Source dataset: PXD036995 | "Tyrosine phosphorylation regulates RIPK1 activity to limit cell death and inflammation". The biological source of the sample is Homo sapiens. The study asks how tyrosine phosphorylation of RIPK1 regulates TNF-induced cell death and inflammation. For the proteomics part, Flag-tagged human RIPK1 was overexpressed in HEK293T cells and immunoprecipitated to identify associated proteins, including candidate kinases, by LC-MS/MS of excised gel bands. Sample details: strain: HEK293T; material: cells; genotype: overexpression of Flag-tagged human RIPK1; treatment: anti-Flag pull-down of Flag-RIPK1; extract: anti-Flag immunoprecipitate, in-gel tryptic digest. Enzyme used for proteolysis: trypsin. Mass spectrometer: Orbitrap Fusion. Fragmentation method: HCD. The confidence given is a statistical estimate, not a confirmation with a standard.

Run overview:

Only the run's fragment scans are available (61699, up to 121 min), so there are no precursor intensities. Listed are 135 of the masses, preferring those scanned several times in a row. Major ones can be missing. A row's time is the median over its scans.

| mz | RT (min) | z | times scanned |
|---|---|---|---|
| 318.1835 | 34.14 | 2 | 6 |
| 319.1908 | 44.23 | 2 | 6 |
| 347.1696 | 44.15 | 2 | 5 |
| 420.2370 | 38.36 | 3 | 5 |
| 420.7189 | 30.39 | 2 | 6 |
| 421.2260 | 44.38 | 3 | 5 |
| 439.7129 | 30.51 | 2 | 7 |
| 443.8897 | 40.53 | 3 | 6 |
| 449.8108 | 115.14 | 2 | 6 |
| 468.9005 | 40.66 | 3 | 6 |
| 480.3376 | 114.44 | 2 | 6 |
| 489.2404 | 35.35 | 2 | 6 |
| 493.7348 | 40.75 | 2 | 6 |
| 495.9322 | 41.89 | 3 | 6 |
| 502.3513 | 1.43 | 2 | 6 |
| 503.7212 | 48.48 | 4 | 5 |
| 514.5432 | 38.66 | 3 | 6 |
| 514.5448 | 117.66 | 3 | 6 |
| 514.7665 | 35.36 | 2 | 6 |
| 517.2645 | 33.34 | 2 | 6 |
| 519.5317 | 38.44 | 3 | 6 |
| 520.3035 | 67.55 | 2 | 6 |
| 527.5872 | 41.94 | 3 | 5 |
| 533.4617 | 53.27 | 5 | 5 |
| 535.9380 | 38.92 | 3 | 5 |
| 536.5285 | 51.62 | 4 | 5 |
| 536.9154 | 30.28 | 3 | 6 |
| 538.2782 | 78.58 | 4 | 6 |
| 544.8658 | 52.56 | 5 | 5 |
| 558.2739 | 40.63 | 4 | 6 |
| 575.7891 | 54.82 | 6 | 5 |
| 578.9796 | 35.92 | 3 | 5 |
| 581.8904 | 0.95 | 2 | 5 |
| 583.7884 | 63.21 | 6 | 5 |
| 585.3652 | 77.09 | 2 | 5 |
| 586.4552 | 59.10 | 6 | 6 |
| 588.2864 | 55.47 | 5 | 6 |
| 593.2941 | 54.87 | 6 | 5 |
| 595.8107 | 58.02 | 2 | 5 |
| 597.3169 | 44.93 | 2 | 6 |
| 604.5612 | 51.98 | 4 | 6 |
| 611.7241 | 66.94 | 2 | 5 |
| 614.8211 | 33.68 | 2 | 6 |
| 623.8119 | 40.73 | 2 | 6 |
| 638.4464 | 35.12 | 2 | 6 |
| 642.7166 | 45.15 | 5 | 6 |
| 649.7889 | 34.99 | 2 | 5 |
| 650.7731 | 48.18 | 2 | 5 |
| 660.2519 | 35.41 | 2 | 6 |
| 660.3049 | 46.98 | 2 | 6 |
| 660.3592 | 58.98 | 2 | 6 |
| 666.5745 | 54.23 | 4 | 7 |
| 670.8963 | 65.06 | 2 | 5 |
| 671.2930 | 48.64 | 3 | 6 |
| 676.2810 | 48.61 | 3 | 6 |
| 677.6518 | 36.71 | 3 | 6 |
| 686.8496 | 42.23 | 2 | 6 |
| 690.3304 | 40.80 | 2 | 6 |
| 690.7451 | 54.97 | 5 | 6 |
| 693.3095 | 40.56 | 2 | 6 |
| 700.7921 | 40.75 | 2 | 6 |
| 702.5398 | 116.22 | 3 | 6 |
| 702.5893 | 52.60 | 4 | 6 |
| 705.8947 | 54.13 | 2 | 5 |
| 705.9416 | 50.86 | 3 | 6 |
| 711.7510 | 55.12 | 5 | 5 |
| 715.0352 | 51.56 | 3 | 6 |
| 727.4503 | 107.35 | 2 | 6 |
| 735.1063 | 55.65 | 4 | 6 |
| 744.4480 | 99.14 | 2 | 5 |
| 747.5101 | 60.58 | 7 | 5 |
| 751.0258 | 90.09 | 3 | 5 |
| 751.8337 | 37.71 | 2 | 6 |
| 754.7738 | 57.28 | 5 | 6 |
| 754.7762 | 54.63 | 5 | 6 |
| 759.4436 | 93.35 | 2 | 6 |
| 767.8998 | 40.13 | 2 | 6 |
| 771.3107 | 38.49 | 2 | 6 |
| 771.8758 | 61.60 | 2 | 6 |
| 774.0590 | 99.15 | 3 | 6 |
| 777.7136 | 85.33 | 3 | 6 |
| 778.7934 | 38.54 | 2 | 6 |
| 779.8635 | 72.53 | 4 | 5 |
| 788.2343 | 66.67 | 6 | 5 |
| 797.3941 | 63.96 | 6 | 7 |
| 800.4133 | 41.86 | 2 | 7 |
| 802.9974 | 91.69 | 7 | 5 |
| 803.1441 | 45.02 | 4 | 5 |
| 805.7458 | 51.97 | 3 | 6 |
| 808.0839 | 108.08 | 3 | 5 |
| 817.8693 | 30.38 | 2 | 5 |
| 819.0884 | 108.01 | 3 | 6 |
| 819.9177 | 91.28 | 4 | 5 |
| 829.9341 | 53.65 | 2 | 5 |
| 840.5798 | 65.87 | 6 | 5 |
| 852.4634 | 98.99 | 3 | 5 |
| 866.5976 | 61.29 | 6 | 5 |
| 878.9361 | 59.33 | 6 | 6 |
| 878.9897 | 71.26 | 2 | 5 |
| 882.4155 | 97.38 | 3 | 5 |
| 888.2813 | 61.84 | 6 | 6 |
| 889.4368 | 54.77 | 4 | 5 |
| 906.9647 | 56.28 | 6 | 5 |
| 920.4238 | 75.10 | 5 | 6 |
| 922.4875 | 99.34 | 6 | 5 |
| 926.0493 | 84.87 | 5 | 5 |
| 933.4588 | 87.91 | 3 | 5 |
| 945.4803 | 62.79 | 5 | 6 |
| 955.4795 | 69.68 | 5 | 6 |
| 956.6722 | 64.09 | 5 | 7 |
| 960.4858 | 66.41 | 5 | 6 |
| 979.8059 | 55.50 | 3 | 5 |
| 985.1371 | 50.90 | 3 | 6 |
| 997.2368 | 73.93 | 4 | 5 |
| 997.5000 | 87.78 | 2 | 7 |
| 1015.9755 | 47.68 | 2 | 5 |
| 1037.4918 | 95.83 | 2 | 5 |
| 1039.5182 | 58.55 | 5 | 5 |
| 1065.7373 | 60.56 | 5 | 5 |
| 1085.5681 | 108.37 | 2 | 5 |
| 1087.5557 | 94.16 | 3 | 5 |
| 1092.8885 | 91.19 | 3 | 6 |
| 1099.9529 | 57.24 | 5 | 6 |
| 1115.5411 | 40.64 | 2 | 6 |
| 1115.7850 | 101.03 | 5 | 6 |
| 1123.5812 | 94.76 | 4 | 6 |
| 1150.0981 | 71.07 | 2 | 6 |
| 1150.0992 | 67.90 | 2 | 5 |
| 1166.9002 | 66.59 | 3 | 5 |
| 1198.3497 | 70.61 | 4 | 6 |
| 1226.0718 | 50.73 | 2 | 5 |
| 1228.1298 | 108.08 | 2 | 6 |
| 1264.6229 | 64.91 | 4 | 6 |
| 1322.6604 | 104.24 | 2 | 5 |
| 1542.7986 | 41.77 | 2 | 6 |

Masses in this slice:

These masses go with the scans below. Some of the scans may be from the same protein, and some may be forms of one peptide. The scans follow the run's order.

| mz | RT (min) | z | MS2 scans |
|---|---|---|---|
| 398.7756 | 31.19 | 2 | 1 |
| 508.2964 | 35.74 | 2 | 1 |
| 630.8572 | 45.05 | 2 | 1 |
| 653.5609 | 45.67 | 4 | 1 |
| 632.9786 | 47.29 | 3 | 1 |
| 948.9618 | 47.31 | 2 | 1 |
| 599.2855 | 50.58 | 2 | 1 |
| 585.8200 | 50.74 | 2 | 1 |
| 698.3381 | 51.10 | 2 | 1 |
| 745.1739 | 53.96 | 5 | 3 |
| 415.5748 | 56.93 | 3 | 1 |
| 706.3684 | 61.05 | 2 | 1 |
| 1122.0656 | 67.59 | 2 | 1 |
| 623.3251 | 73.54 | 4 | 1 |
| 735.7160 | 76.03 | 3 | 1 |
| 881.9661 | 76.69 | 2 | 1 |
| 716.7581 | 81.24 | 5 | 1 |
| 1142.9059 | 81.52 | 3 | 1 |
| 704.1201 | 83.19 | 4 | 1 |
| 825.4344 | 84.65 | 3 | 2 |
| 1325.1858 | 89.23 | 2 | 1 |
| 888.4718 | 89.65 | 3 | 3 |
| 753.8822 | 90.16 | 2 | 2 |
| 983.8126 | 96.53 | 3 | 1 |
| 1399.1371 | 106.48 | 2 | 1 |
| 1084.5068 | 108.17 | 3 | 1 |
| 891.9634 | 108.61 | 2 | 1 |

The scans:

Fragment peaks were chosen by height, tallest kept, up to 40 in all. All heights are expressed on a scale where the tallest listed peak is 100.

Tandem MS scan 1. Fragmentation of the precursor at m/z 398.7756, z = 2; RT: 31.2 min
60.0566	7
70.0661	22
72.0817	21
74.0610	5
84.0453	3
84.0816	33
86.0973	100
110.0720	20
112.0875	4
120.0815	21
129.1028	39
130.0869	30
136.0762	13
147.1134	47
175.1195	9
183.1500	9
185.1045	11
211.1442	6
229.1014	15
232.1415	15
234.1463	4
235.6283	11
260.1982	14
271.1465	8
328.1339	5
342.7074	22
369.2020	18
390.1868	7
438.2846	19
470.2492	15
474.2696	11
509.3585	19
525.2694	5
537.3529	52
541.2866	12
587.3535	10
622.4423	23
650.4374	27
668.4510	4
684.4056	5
Top candidate: RPLAVLK
Confidence: 80%
Runners-up: RPIAVIK [10%]
Leucine and isoleucine cannot be told apart here.
Ion assignments, assuming the first: imm. P (70.07); imm. V (72.08); imm. K-17 (84.08); imm. L/I (86.10); imm. R-17 (112.09); y1-18 (129.10); y1-17 (130.09); y1 (147.11); int PL-28 (183.15); int PL (211.14); y2 (260.20); b4 (438.28); a5 (509.36); b5 (537.35); a6 (622.44); b6 (650.44)

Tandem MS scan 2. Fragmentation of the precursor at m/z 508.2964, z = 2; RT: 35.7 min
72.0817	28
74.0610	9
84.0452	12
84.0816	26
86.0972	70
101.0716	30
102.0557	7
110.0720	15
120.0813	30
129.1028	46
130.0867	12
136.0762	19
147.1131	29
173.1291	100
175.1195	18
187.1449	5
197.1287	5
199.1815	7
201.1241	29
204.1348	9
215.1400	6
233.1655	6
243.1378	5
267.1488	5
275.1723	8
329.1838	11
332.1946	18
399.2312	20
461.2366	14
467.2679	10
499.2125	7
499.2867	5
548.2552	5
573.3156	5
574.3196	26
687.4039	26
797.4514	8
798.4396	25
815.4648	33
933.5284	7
Top candidate: TVQILEGQK
Confidence: 99%
Ion assignments: imm. V (72.08); a1 (74.06); imm. E-18 (84.05); imm. K-17 (84.08); imm. L/I (86.10); imm. Q (101.07); imm. E (102.06); y1-18 (129.10); y1-17 (130.09); y1 (147.11); a2 (173.13); b2 (201.12); y2 (275.17); b3 (329.18); y3 (332.19); y7-18(2+) (399.23); y4 (461.24); prec-18(2+) (499.29); y5 (574.32); y6 (687.40); y7-18 (797.45); y7-17 (798.44); y7 (815.46)

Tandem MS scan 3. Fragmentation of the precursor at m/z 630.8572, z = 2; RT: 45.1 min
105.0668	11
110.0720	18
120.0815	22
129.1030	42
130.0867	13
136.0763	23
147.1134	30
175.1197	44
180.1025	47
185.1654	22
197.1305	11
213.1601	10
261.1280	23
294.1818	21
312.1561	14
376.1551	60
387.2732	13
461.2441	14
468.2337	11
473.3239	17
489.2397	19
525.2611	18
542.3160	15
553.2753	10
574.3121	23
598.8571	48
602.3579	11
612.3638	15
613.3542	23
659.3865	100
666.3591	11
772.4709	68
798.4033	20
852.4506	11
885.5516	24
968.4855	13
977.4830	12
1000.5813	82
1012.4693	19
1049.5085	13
Top candidate: LM[+15.9949]DLLGEGLKR
Confidence: 99%
Ion assignments: y1 (175.12); b2-64 (197.13); b2 (261.13); b3-64 (312.16); b3 (376.16); a4 (461.24); y4 (473.32); b4 (489.24); y10-64(2+) (542.32); y10(2+) (574.31); prec-64(2+) (598.86); y6 (659.39); y7 (772.47); y8 (885.55); y9 (1000.58)

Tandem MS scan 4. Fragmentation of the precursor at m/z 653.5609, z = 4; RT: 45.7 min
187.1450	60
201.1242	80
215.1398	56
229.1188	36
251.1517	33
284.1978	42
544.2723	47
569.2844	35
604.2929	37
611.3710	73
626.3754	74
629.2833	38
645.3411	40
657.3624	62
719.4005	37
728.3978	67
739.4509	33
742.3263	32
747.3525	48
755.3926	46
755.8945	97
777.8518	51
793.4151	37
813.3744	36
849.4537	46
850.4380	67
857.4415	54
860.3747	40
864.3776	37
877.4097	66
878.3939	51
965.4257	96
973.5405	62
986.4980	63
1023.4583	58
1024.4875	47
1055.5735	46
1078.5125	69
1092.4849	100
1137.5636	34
Top candidate: THTDSSEKELEPEAAEEALENGPK
Confidence: 90%
Ion assignments: y5 (544.27); b11(2+) (629.28); y6 (657.36); y7 (728.40); b13(2+) (742.33); b14(2+) (777.85); b15(2+) (813.37); y8 (857.44); y9 (986.50)

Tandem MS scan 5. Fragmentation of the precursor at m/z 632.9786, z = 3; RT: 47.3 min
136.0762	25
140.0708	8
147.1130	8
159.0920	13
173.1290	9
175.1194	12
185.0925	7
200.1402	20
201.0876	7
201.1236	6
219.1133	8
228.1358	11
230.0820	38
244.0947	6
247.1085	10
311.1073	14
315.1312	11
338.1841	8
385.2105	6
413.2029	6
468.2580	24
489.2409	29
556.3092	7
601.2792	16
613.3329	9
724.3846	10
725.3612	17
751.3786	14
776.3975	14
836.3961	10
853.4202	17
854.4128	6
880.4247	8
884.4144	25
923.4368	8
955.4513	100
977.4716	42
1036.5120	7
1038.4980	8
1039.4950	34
Top candidate: ETSLAENIWQEQPHSK
Confidence: 90%
Ion assignments: y1 (147.11); imm. W (159.09); int AEN (315.13); b4-18 (413.20); y4 (468.26); y6 (725.36); y7-17 (836.40); y7 (853.42); y8 (1039.50)

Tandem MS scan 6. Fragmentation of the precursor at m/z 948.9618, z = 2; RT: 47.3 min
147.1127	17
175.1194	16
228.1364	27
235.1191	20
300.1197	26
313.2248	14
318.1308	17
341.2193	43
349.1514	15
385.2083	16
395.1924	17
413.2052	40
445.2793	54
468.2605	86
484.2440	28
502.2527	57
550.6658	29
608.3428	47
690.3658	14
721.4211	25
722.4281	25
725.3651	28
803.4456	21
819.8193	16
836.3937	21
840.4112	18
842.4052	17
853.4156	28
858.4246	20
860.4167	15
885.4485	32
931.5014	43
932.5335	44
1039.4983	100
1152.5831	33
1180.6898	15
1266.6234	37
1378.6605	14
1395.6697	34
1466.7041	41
The same neutral mass as scan 5, in a different charge state and at about the same time. Shared peaks include that scan's y1, y4, y6, y7 and y8.
Top candidate: ETSLAENIWQEQPHSK
Confidence: 99%
Ion assignments: y1 (147.11); int NI (228.14); int PH (235.12); b3-18 (300.12); b3 (318.13); b4-18 (413.21); y4 (468.26); b5-18 (484.24); b5 (502.25); y6 (725.37); y7-17 (836.39); b8-18 (840.41); y7 (853.42); b8 (858.42); y8 (1039.50); y9 (1152.58); y10 (1266.62); y11 (1395.67); y12 (1466.70)

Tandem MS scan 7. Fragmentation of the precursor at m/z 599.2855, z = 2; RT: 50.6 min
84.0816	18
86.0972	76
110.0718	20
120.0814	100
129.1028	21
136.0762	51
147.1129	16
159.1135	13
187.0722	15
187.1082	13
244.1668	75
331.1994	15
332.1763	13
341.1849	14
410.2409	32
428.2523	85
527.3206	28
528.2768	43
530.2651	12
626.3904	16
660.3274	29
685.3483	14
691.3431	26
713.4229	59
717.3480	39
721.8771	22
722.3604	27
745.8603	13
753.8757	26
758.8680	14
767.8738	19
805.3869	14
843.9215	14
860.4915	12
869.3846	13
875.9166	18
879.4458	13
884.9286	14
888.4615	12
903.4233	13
Top candidate: NTIM[+15.9949]FDDIGR
Confidence: 60%
Ion assignments: imm. L/I (86.10); imm. F (120.08); y6 (722.36); y7-64 (805.39); y7 (869.38)

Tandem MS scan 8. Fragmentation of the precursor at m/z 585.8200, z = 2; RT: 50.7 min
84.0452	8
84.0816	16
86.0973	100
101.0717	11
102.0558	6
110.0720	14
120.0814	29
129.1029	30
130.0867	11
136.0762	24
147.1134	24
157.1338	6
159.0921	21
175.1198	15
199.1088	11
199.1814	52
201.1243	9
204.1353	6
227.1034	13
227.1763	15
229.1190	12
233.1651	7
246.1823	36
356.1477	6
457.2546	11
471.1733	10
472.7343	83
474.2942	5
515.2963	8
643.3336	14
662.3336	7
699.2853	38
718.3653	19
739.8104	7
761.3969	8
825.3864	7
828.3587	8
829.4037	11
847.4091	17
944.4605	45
Top candidate: LLPEEDLDVK
Confidence: 99%
Ion assignments: imm. E-18 (84.05); imm. K-17 (84.08); imm. L/I (86.10); imm. E (102.06); y1-18 (129.10); y1-17 (130.09); y1 (147.11); int PE-28 (199.11); a2 (199.18); int DL-28 (201.12); int PE (227.10); b2 (227.18); int DL (229.12); y2 (246.18); int PEE (356.15); int PEED (471.17); y8(2+) (472.73); y4 (474.29); int PEEDLD (699.29); y6 (718.37); y7-18 (829.40); y7 (847.41); y8 (944.46)

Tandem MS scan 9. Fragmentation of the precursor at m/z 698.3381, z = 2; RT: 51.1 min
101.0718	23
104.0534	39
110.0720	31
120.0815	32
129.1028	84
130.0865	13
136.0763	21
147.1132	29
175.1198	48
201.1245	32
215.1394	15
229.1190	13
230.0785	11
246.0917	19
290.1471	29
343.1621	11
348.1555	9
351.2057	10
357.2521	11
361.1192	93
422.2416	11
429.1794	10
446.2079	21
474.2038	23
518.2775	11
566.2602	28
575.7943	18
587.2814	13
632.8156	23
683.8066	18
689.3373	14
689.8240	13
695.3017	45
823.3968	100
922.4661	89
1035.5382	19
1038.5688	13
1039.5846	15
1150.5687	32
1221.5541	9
Top candidate: MNDIVKEFEDR
Confidence: 99%
Ion assignments: imm. M (104.05); imm. F (120.08); y1 (175.12); int DI-28 (201.12); int DI (229.12); int ND (230.08); b2 (246.09); y2 (290.15); int NDI (343.16); y5(2+) (348.16); b3 (361.12); a4 (446.21); b4 (474.20); y8(2+) (518.28); y4 (566.26); y9(2+) (575.79); y10(2+) (632.82); prec-17(2+) (689.82); y5 (695.30); y6 (823.40); y7 (922.47); y9 (1150.57); b10 (1221.55)

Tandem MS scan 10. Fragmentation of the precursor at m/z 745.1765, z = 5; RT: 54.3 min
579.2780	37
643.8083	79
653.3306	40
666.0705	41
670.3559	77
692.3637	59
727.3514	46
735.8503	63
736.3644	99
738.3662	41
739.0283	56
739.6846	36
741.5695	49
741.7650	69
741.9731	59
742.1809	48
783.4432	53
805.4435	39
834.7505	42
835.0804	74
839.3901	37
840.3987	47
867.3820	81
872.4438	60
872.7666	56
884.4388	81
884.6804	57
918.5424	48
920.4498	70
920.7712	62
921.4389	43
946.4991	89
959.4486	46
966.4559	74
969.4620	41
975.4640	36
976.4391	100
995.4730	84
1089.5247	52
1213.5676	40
Top candidate: unknown

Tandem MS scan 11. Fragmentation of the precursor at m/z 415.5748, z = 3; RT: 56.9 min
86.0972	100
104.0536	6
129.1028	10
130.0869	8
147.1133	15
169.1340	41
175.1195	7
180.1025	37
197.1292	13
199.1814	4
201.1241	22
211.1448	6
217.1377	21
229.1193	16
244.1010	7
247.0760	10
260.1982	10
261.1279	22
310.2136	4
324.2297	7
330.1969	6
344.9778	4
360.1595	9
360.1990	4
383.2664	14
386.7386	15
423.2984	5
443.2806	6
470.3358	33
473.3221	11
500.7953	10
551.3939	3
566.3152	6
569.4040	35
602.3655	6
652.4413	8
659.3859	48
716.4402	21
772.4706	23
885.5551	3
Compared with scan 3, this peptide measures about 16.00 Da lighter. The peaks in common include that scan's y1, y4, y6, y7 and y8. Moved by the same mass, divided by the ion's charge: that scan's b3 to 360.16, y10(2+) to 566.32.
Top candidate: LMDLLGEGLKR
Confidence: 99%
Ion assignments: imm. L/I (86.10); imm. M (104.05); y1 (175.12); int DL-28 (201.12); a2 (217.14); int DL (229.12); int MD (247.08); y6(2+) (330.20); b3 (360.16); y7(2+) (386.74); y8(2+) (443.28); y4 (473.32); y9(2+) (500.80); y10(2+) (566.32); y5 (602.37); y6 (659.39); y7 (772.47); y8 (885.56)
Probably co-isolated: LM[+15.9949]VPLLK/2 at m/z 415.27, with y1 (147.11); y2 (260.20); b2 (261.13); b3 (360.20); y4 (470.34); y5 (569.40); y6 (716.44)

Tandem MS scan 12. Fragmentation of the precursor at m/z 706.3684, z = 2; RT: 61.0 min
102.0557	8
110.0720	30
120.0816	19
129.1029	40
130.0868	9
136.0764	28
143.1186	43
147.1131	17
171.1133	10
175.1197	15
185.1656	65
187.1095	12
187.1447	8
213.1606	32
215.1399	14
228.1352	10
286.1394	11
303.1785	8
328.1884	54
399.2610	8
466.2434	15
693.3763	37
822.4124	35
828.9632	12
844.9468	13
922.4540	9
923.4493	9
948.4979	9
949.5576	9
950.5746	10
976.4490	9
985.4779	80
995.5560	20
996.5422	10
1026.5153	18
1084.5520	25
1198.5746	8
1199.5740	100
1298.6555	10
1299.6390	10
Top candidate: IVDVYENLYAGR
Confidence: 99%
Ion assignments: imm. E (102.06); imm. Y (136.08); y1 (175.12); a2 (185.17); b2 (213.16); int NL (228.14); y3 (303.18); b3 (328.19); y4 (466.24); y6 (693.38); y7 (822.41); y8 (985.48); y9 (1084.55); y10 (1199.57)

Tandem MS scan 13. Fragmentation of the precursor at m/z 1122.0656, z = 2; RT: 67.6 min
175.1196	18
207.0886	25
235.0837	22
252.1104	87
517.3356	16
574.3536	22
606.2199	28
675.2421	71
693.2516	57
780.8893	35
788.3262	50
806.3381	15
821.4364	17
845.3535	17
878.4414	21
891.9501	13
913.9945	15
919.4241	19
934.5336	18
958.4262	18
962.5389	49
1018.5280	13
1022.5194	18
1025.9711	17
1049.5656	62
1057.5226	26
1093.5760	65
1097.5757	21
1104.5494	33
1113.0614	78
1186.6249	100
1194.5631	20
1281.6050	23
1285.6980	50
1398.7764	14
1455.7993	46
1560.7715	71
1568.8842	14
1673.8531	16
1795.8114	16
Top candidate: EASEEELGLVHSPEYVSLVR
Confidence: 90%
Ion assignments: y1 (175.12); b6 (675.24); b7 (788.33); b8 (845.35); y16(2+) (913.99); b9 (958.43); y8 (962.54); y9 (1049.57); b10 (1057.52); prec-18(2+) (1113.06); y10 (1186.62); b11 (1194.56); b12 (1281.61); y11 (1285.70); y12 (1398.78); y13 (1455.80); y14 (1568.88)

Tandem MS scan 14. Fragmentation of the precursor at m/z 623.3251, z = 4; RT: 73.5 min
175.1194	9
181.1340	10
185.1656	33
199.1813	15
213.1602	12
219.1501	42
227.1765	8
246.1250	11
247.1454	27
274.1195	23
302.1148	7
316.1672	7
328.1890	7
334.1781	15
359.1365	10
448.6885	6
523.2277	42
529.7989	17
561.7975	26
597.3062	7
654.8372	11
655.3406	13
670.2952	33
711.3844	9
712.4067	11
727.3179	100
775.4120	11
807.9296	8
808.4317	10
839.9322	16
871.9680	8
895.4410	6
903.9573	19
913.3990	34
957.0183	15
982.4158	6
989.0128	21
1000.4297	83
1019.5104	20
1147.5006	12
Top candidate: VLDWGLQEQLWPHM[+15.9949]EALRPR
Confidence: 90%
Ion assignments: y1 (175.12); a2 (185.17); b2 (213.16); b3 (328.19); int DWG (359.14); y9-64(2+) (529.80); y9(2+) (561.80); y10(2+) (654.84); y10(2+) M+1 (655.34); y11(2+) (711.38); y12(2+) (775.41); y13-64(2+) (807.93); y13-64(2+) M+1 (808.43); y13(2+) (839.93); y14-17(2+) (895.44); y14(2+) (903.96); y16-64(2+) (957.02); y16(2+) (989.01)

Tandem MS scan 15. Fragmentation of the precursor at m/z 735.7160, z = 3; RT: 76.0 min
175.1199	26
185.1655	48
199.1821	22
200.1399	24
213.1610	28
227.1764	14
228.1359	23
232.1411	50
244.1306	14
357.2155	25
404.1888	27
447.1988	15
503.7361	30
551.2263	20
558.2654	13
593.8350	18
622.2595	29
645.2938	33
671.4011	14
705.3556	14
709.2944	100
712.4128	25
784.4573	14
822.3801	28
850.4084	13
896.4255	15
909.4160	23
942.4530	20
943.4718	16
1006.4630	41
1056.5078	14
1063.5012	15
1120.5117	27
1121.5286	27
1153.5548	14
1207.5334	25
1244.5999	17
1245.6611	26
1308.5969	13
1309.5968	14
Top candidate: LVSGVLGSALTSGGPSLSAM[+15.9949]GN[+0.9840]GR
Confidence: 99%
Ion assignments: y1 (175.12); a2 (185.17); b2 (213.16); y2 (232.14); int VSG (244.13); b4 (357.22); y4 (404.19); y10(2+) (503.74); y5 (551.23); y6-64 (558.27); y6 (622.26); y7-64 (645.29); y7 (709.29); b9 (784.46); y8 (822.38); y9 (909.42); y10 (1006.46); y12-64 (1056.51); y11 (1063.50); y12 (1120.51); y13 (1207.53); y14 (1308.60); y14 M+1 (1309.60)

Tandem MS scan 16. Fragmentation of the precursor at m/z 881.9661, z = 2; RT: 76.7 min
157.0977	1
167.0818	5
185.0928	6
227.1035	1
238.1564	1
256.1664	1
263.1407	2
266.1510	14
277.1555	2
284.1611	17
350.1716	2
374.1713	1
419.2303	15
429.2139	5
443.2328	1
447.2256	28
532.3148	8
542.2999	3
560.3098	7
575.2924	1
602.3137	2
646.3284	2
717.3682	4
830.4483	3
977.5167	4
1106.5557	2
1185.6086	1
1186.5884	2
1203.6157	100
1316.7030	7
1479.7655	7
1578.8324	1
Top candidate: PSVYIPEFIAANQSAR
Confidence: 99%
Ion assignments: a2 (157.10); b2-18 (167.08); b2 (185.09); int PE (227.10); a3 (256.17); int VY (263.14); b3-18 (266.15); int YI (277.16); b3 (284.16); int SVY (350.17); int PEF (374.17); a4 (419.23); b4-18 (429.21); y4-18 (443.23); b4 (447.23); a5 (532.31); b5-18 (542.30); b5 (560.31); y5 (575.29); y11(2+) (602.31); y6 (646.33); y7 (717.37); y8 (830.45); y9 (977.52); y10 (1106.56); y11-18 (1185.61); y11-17 (1186.59); y11 (1203.62); y12 (1316.70); y13 (1479.77); y14 (1578.83)

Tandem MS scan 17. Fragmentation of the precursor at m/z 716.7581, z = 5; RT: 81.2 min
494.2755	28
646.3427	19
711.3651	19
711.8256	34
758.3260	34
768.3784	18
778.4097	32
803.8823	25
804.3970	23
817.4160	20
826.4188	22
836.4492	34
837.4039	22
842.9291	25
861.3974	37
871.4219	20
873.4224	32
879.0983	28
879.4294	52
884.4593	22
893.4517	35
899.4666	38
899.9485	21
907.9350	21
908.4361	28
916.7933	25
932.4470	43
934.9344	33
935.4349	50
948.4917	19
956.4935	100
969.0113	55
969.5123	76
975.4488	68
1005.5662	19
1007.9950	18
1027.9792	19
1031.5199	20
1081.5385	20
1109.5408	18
Top candidate: ETQVLGKEELQALSGQFDAIYFHPSTFHC[+57.0215]AR
Confidence: 60%
Ion assignments: y11(2+) (711.83); y13(2+) (803.88); y14(2+) (861.40); y15(2+) (934.93); y15(2+) M+1 (935.43); y8 (975.45)

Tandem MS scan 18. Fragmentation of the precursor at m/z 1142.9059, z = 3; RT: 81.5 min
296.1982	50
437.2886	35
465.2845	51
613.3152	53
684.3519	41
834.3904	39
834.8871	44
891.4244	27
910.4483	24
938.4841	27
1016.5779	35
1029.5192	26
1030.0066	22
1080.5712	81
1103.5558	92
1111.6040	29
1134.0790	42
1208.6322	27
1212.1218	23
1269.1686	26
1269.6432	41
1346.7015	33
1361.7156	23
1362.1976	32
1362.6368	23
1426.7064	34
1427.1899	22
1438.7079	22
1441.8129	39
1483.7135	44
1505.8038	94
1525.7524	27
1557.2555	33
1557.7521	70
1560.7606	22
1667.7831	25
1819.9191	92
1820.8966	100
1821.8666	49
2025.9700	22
Top candidate: ITVFDENADEASTAELSKPTVQPWIAPPM[+15.9949]PR
Confidence: 90%
Ion assignments: b3-18 (296.20); y5 (613.32); y6 (684.35); y9-64 (1016.58); y9 (1080.57); y10 (1208.63); y27(2+) (1483.71); y13 (1505.80); y28(2+) (1557.26); y28(2+) M+1 (1557.75)

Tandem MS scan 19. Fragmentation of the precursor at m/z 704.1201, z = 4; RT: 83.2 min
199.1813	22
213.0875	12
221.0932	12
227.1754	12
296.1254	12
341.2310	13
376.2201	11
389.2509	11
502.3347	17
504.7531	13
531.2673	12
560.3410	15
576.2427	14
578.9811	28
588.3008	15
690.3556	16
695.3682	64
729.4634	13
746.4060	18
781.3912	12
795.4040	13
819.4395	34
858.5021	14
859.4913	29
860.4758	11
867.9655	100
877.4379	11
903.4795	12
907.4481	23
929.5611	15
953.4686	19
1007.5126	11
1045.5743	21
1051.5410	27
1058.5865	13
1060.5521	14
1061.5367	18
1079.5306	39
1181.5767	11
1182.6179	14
Top candidate: AIRPPC[+57.0215]PDTAPPSSALHWLADLATQK
Confidence: 90%
Ion assignments: int PD (213.09); b3 (341.23); y3 (376.22); b9(2+) (504.75); b10-18(2+) (531.27); y5 (560.34); y16(3+) (578.98); b6 (695.37); y7 (746.41); y15(2+) (819.44); y8 (859.49); y16(2+) (867.97); y17(2+) (903.48); b8 (907.45); y9 (1045.57); y20-17(2+) (1051.54); b10 (1079.53)

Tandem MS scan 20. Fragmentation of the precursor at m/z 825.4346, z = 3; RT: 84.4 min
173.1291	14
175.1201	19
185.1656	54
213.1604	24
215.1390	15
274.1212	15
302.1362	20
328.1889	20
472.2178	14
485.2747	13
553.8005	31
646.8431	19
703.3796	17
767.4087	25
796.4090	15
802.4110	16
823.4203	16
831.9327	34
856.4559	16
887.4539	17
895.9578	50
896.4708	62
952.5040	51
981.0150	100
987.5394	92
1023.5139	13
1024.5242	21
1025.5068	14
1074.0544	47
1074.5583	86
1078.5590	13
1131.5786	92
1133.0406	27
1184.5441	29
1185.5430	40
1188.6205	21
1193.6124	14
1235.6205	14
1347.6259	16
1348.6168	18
Compared with scan 14, the neutral mass is about 15.99 Da lighter. Recurring here: scan 14's b2, b3 and y1. Shifted by that mass, divided by the ion's charge: that scan's y9(2+) to 553.80, y10(2+) to 646.84, y11(2+) to 703.38, y12(2+) to 767.41, y13(2+) to 831.93.
Top candidate: VLDWGLQEQLWPHMEALRPR
Confidence: 99%
Ion assignments: y1 (175.12); a2 (185.17); b2 (213.16); b3 (328.19); int LDWG (472.22); y9(2+) (553.80); y10(2+) (646.84); y11(2+) (703.38); y12(2+) (767.41); y13-17(2+) (823.42); y13(2+) (831.93); y14-17(2+) (887.45); y14(2+) (895.96); y15(2+) (952.50); y16(2+) (981.02); y17(2+) (1074.05); y17(2+) M+1 (1074.56); y18(2+) (1131.58)

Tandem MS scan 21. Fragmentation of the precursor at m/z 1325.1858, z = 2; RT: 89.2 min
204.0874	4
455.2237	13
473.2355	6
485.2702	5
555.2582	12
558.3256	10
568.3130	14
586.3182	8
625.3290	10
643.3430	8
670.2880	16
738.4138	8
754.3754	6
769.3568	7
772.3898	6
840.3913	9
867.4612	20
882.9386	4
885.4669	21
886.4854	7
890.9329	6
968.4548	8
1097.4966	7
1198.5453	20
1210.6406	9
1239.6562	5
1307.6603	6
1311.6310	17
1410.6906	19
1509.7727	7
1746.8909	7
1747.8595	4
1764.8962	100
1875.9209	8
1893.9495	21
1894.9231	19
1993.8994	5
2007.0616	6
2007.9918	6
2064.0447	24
Top candidate: IGTSGGIGLEPGTVVITEQAVDTC[+57.0215]FK
Confidence: 99%
Ion assignments: b6-18 (455.22); b6 (473.24); y4 (555.26); a7 (558.33); b7-18 (568.31); b7 (586.32); b8-18 (625.33); b8 (643.34); y5 (670.29); b9-18 (738.41); y6 (769.36); y7 (840.39); b10-18 (867.46); y16(2+) (882.94); b10 (885.47); y8 (968.45); y9 (1097.50); y10 (1198.55); b14 (1239.66); y11 (1311.63); y12 (1410.69); y13 (1509.77); y16-18 (1746.89); y16-17 (1747.86); y16 (1764.90); y17-18 (1875.92); y17 (1893.95); y19 (2064.04)

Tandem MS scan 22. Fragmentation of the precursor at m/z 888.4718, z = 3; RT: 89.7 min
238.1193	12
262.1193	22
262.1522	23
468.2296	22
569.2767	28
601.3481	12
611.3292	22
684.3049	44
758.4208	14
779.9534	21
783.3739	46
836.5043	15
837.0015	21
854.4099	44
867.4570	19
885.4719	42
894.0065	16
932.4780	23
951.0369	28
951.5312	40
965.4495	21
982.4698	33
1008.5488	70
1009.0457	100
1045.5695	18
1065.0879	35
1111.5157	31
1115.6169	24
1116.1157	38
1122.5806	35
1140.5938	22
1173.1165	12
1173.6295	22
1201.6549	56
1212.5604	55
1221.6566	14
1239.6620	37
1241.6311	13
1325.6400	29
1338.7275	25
Top candidate: IGTSGGIGLEPGTVVITEQAVDTC[+71.0371]FK
Confidence: 40%
Ion assignments: y3 (468.23); y4 (569.28); y5 (684.30); y6 (783.37); y7 (854.41); b10-18 (867.46); b10 (885.47); y8-17 (965.45); y8 (982.47); y9 (1111.52); b13-18 (1122.58); b13 (1140.59); y10 (1212.56); b14-18 (1221.66); b14 (1239.66); y11 (1325.64); b15 (1338.73)

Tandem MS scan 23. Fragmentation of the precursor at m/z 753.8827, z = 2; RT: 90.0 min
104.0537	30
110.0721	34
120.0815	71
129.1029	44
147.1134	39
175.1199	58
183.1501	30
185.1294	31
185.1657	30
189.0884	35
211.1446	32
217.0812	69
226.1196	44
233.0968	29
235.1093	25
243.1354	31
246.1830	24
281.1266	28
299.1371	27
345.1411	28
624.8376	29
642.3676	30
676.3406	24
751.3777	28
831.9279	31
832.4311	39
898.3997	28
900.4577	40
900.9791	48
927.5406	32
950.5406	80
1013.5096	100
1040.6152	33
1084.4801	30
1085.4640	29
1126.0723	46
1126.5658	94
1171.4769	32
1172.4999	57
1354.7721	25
Top candidate: EEPSNPFLAFVEK
Confidence: 90%
Ion assignments: imm. F (120.08); y1-18 (129.10); y1 (147.11); y11(2+) (624.84); y8 (950.54)

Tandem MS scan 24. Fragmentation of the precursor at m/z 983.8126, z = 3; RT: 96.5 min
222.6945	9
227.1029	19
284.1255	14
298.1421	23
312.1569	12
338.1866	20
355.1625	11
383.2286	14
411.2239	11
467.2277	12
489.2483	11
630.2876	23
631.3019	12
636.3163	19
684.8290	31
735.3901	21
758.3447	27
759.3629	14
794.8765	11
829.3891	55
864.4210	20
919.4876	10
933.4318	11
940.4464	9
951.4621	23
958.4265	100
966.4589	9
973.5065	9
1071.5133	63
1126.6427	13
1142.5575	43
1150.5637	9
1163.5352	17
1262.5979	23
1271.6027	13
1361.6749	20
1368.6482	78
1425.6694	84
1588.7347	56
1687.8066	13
Top candidate: AAAQFFVESPDVVYGPEAIEAQYEYR
Confidence: 99%
Ion assignments: int PE (227.10); int GPE (284.13); int PEA (298.14); int PDV (312.16); y2 (338.19); int GPEA (355.16); int PDVV (411.22); y3 (467.23); b5 (489.25); y4 (630.29); b6 (636.32); y11(2+) (684.83); b7 (735.39); y5 (758.34); y13(2+) (794.88); y6 (829.39); b8 (864.42); b9-18 (933.43); b9 (951.46); y7 (958.43); y8 (1071.51); y9 (1142.56); b11 (1163.54); b12 (1262.60); y10 (1271.60); b13 (1361.67); y11 (1368.65); y12 (1425.67); y13 (1588.73); y14 (1687.81)

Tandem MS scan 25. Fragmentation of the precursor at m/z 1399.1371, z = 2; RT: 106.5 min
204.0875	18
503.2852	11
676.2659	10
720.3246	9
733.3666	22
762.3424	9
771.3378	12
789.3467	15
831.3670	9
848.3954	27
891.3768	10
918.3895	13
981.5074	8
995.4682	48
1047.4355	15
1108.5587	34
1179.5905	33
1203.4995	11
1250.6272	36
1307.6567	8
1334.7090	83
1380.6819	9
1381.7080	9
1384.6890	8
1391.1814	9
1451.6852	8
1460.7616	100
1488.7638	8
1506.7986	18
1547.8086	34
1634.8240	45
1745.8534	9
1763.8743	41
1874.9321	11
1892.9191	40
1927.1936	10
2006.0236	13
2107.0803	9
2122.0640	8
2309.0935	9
Top candidate: unassigned

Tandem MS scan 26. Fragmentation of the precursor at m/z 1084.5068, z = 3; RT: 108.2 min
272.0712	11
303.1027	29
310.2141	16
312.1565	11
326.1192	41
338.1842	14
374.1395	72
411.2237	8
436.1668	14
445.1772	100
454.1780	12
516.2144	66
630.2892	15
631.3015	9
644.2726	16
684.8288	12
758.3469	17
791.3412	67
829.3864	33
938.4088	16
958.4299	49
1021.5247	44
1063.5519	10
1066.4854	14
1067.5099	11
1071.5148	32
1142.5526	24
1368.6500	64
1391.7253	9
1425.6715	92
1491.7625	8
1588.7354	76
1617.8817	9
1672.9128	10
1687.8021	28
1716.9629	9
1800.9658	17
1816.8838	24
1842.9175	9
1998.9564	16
Compared with scan 24, the neutral mass is about 302.08 Da heavier. Recurring here: scan 24's y7, y8, y9, y11, y11(2+), y12, y13 and y14. Shifted by that mass: that scan's b5 to 791.34 (b7 here), b6 to 938.41 (b8 here).
Top candidate: [+42.0106]-MEAAAQFFVESPDVVYGPEAIEAQYEYR
Confidence: 99%
Ion assignments: b2 (303.10); int PDV (312.16); y2 (338.18); b3 (374.14); int PDVV (411.22); b4 (445.18); b5 (516.21); y4 (630.29); b6 (644.27); y11(2+) (684.83); y5 (758.35); b7 (791.34); y6 (829.39); b8 (938.41); y7 (958.43); y8 (1071.51); y9 (1142.55); y11 (1368.65); y12 (1425.67); y13 (1588.74); y14 (1687.80); y17 (1998.96)

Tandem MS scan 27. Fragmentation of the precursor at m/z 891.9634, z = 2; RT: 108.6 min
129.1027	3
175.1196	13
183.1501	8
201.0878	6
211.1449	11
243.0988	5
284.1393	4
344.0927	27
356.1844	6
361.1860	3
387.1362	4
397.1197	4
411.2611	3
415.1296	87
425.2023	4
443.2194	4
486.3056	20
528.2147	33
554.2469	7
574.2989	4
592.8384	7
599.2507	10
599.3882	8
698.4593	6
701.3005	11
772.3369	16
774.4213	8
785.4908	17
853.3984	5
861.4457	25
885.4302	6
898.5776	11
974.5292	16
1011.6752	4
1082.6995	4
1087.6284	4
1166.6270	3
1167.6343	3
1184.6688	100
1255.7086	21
Top candidate: C[+39.9949]AEALAPLLSSLNVADR
Confidence: 70%
Ion assignments: y1 (175.12); int PL-28 (183.15); int AE (201.09); int PL (211.14); b3 (344.09); y3 (361.19); a4 (387.14); b4-18 (397.12); int PLLS (411.26); b4 (415.13); b5 (528.21); y5 (574.30); y11(2+) (592.84); b6 (599.25); y7 (774.42); y8 (861.45); y9 (974.53); y11-17 (1167.63); y11 (1184.67); y12 (1255.71)

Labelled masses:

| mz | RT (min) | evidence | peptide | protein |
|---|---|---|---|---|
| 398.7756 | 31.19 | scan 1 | RPLAVLK (I or L uncertain) | BUB1B (or a close relative) |
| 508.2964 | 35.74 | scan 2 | TVQILEGQK | BUB1B |
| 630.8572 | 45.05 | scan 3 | LM[+15.9949]DLLGEGLKR | RARS1 |
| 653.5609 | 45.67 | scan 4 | THTDSSEKELEPEAAEEALENGPK | ACBD3 |
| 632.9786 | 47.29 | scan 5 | ETSLAENIWQEQPHSK | BUB1B |
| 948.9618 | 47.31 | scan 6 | ETSLAENIWQEQPHSK | BUB1B |
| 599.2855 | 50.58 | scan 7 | NTIM[+15.9949]FDDIGR (uncertain) | UBLCP1, if the peptide is right |
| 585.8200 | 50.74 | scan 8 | LLPEEDLDVK | BUB1B |
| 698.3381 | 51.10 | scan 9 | MNDIVKEFEDR | RARS1 |
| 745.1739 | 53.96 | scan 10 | unlabelled | - |
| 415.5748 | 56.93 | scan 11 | LMDLLGEGLKR | RARS1 |
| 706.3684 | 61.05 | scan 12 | IVDVYENLYAGR | MAPKAPK2 |
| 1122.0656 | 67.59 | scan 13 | EASEEELGLVHSPEYVSLVR | HDAC10 |
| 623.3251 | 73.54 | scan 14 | VLDWGLQEQLWPHM[+15.9949]EALRPR | ISYNA1 |
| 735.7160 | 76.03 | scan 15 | LVSGVLGSALTSGGPSLSAM[+15.9949]GN[+0.9840]GR | KDM3B |
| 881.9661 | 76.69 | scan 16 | PSVYIPEFIAANQSAR | ISYNA1 |
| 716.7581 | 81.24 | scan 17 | ETQVLGKEELQALSGQFDAIYFHPSTFHC[+57.0215]AR (uncertain) | HDAC10, if the peptide is right |
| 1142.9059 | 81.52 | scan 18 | ITVFDENADEASTAELSKPTVQPWIAPPM[+15.9949]PR | BUB1B |
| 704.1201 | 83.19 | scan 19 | AIRPPC[+57.0215]PDTAPPSSALHWLADLATQK | KDM3B |
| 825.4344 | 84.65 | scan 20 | VLDWGLQEQLWPHMEALRPR | ISYNA1 |
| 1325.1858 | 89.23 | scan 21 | IGTSGGIGLEPGTVVITEQAVDTC[+57.0215]FK | UPP1 |
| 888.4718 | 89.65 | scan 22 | IGTSGGIGLEPGTVVITEQAVDTC[+71.0371]FK (only a guess) | UPP1, if the peptide is right |
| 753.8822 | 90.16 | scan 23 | EEPSNPFLAFVEK | KDM3B |
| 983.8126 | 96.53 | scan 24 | AAAQFFVESPDVVYGPEAIEAQYEYR | ISYNA1 |
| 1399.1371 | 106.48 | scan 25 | unlabelled | - |
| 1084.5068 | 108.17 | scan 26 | [+42.0106]-MEAAAQFFVESPDVVYGPEAIEAQYEYR | ISYNA1 |
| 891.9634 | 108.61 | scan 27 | C[+39.9949]AEALAPLLSSLNVADR (uncertain) | ANKRD52, if the peptide is right |

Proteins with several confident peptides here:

- Scans 1, 2, 5, 6, 8 and 18: 5 peptides of Mitotic checkpoint serine/threonine-protein kinase BUB1 beta (BUB1B, O60566). These scans cover residues 272-302, 507-522, 556-562, 638-647 and 932-940 of its 1050 residues. 1 of the peptides could also come from a close relative.
- Scans 3, 9 and 11: 2 peptides of Arginine--tRNA ligase, cytoplasmic (RARS1, P54136). These scans cover residues 342-352 and 462-472 of its 660 residues.
- Scans 14, 16, 20, 24 and 26: 4 peptides of Inositol-3-phosphate synthase 1 (ISYNA1, Q9NPH2). These scans cover residues 1-28 and 156-191 of its 558 residues.
- Scans 15, 19 and 23: 3 peptides of Lysine-specific demethylase 3B (KDM3B, Q7LBC6). These scans cover residues 631-643, 701-724 and 1207-1232 of its 1761 residues.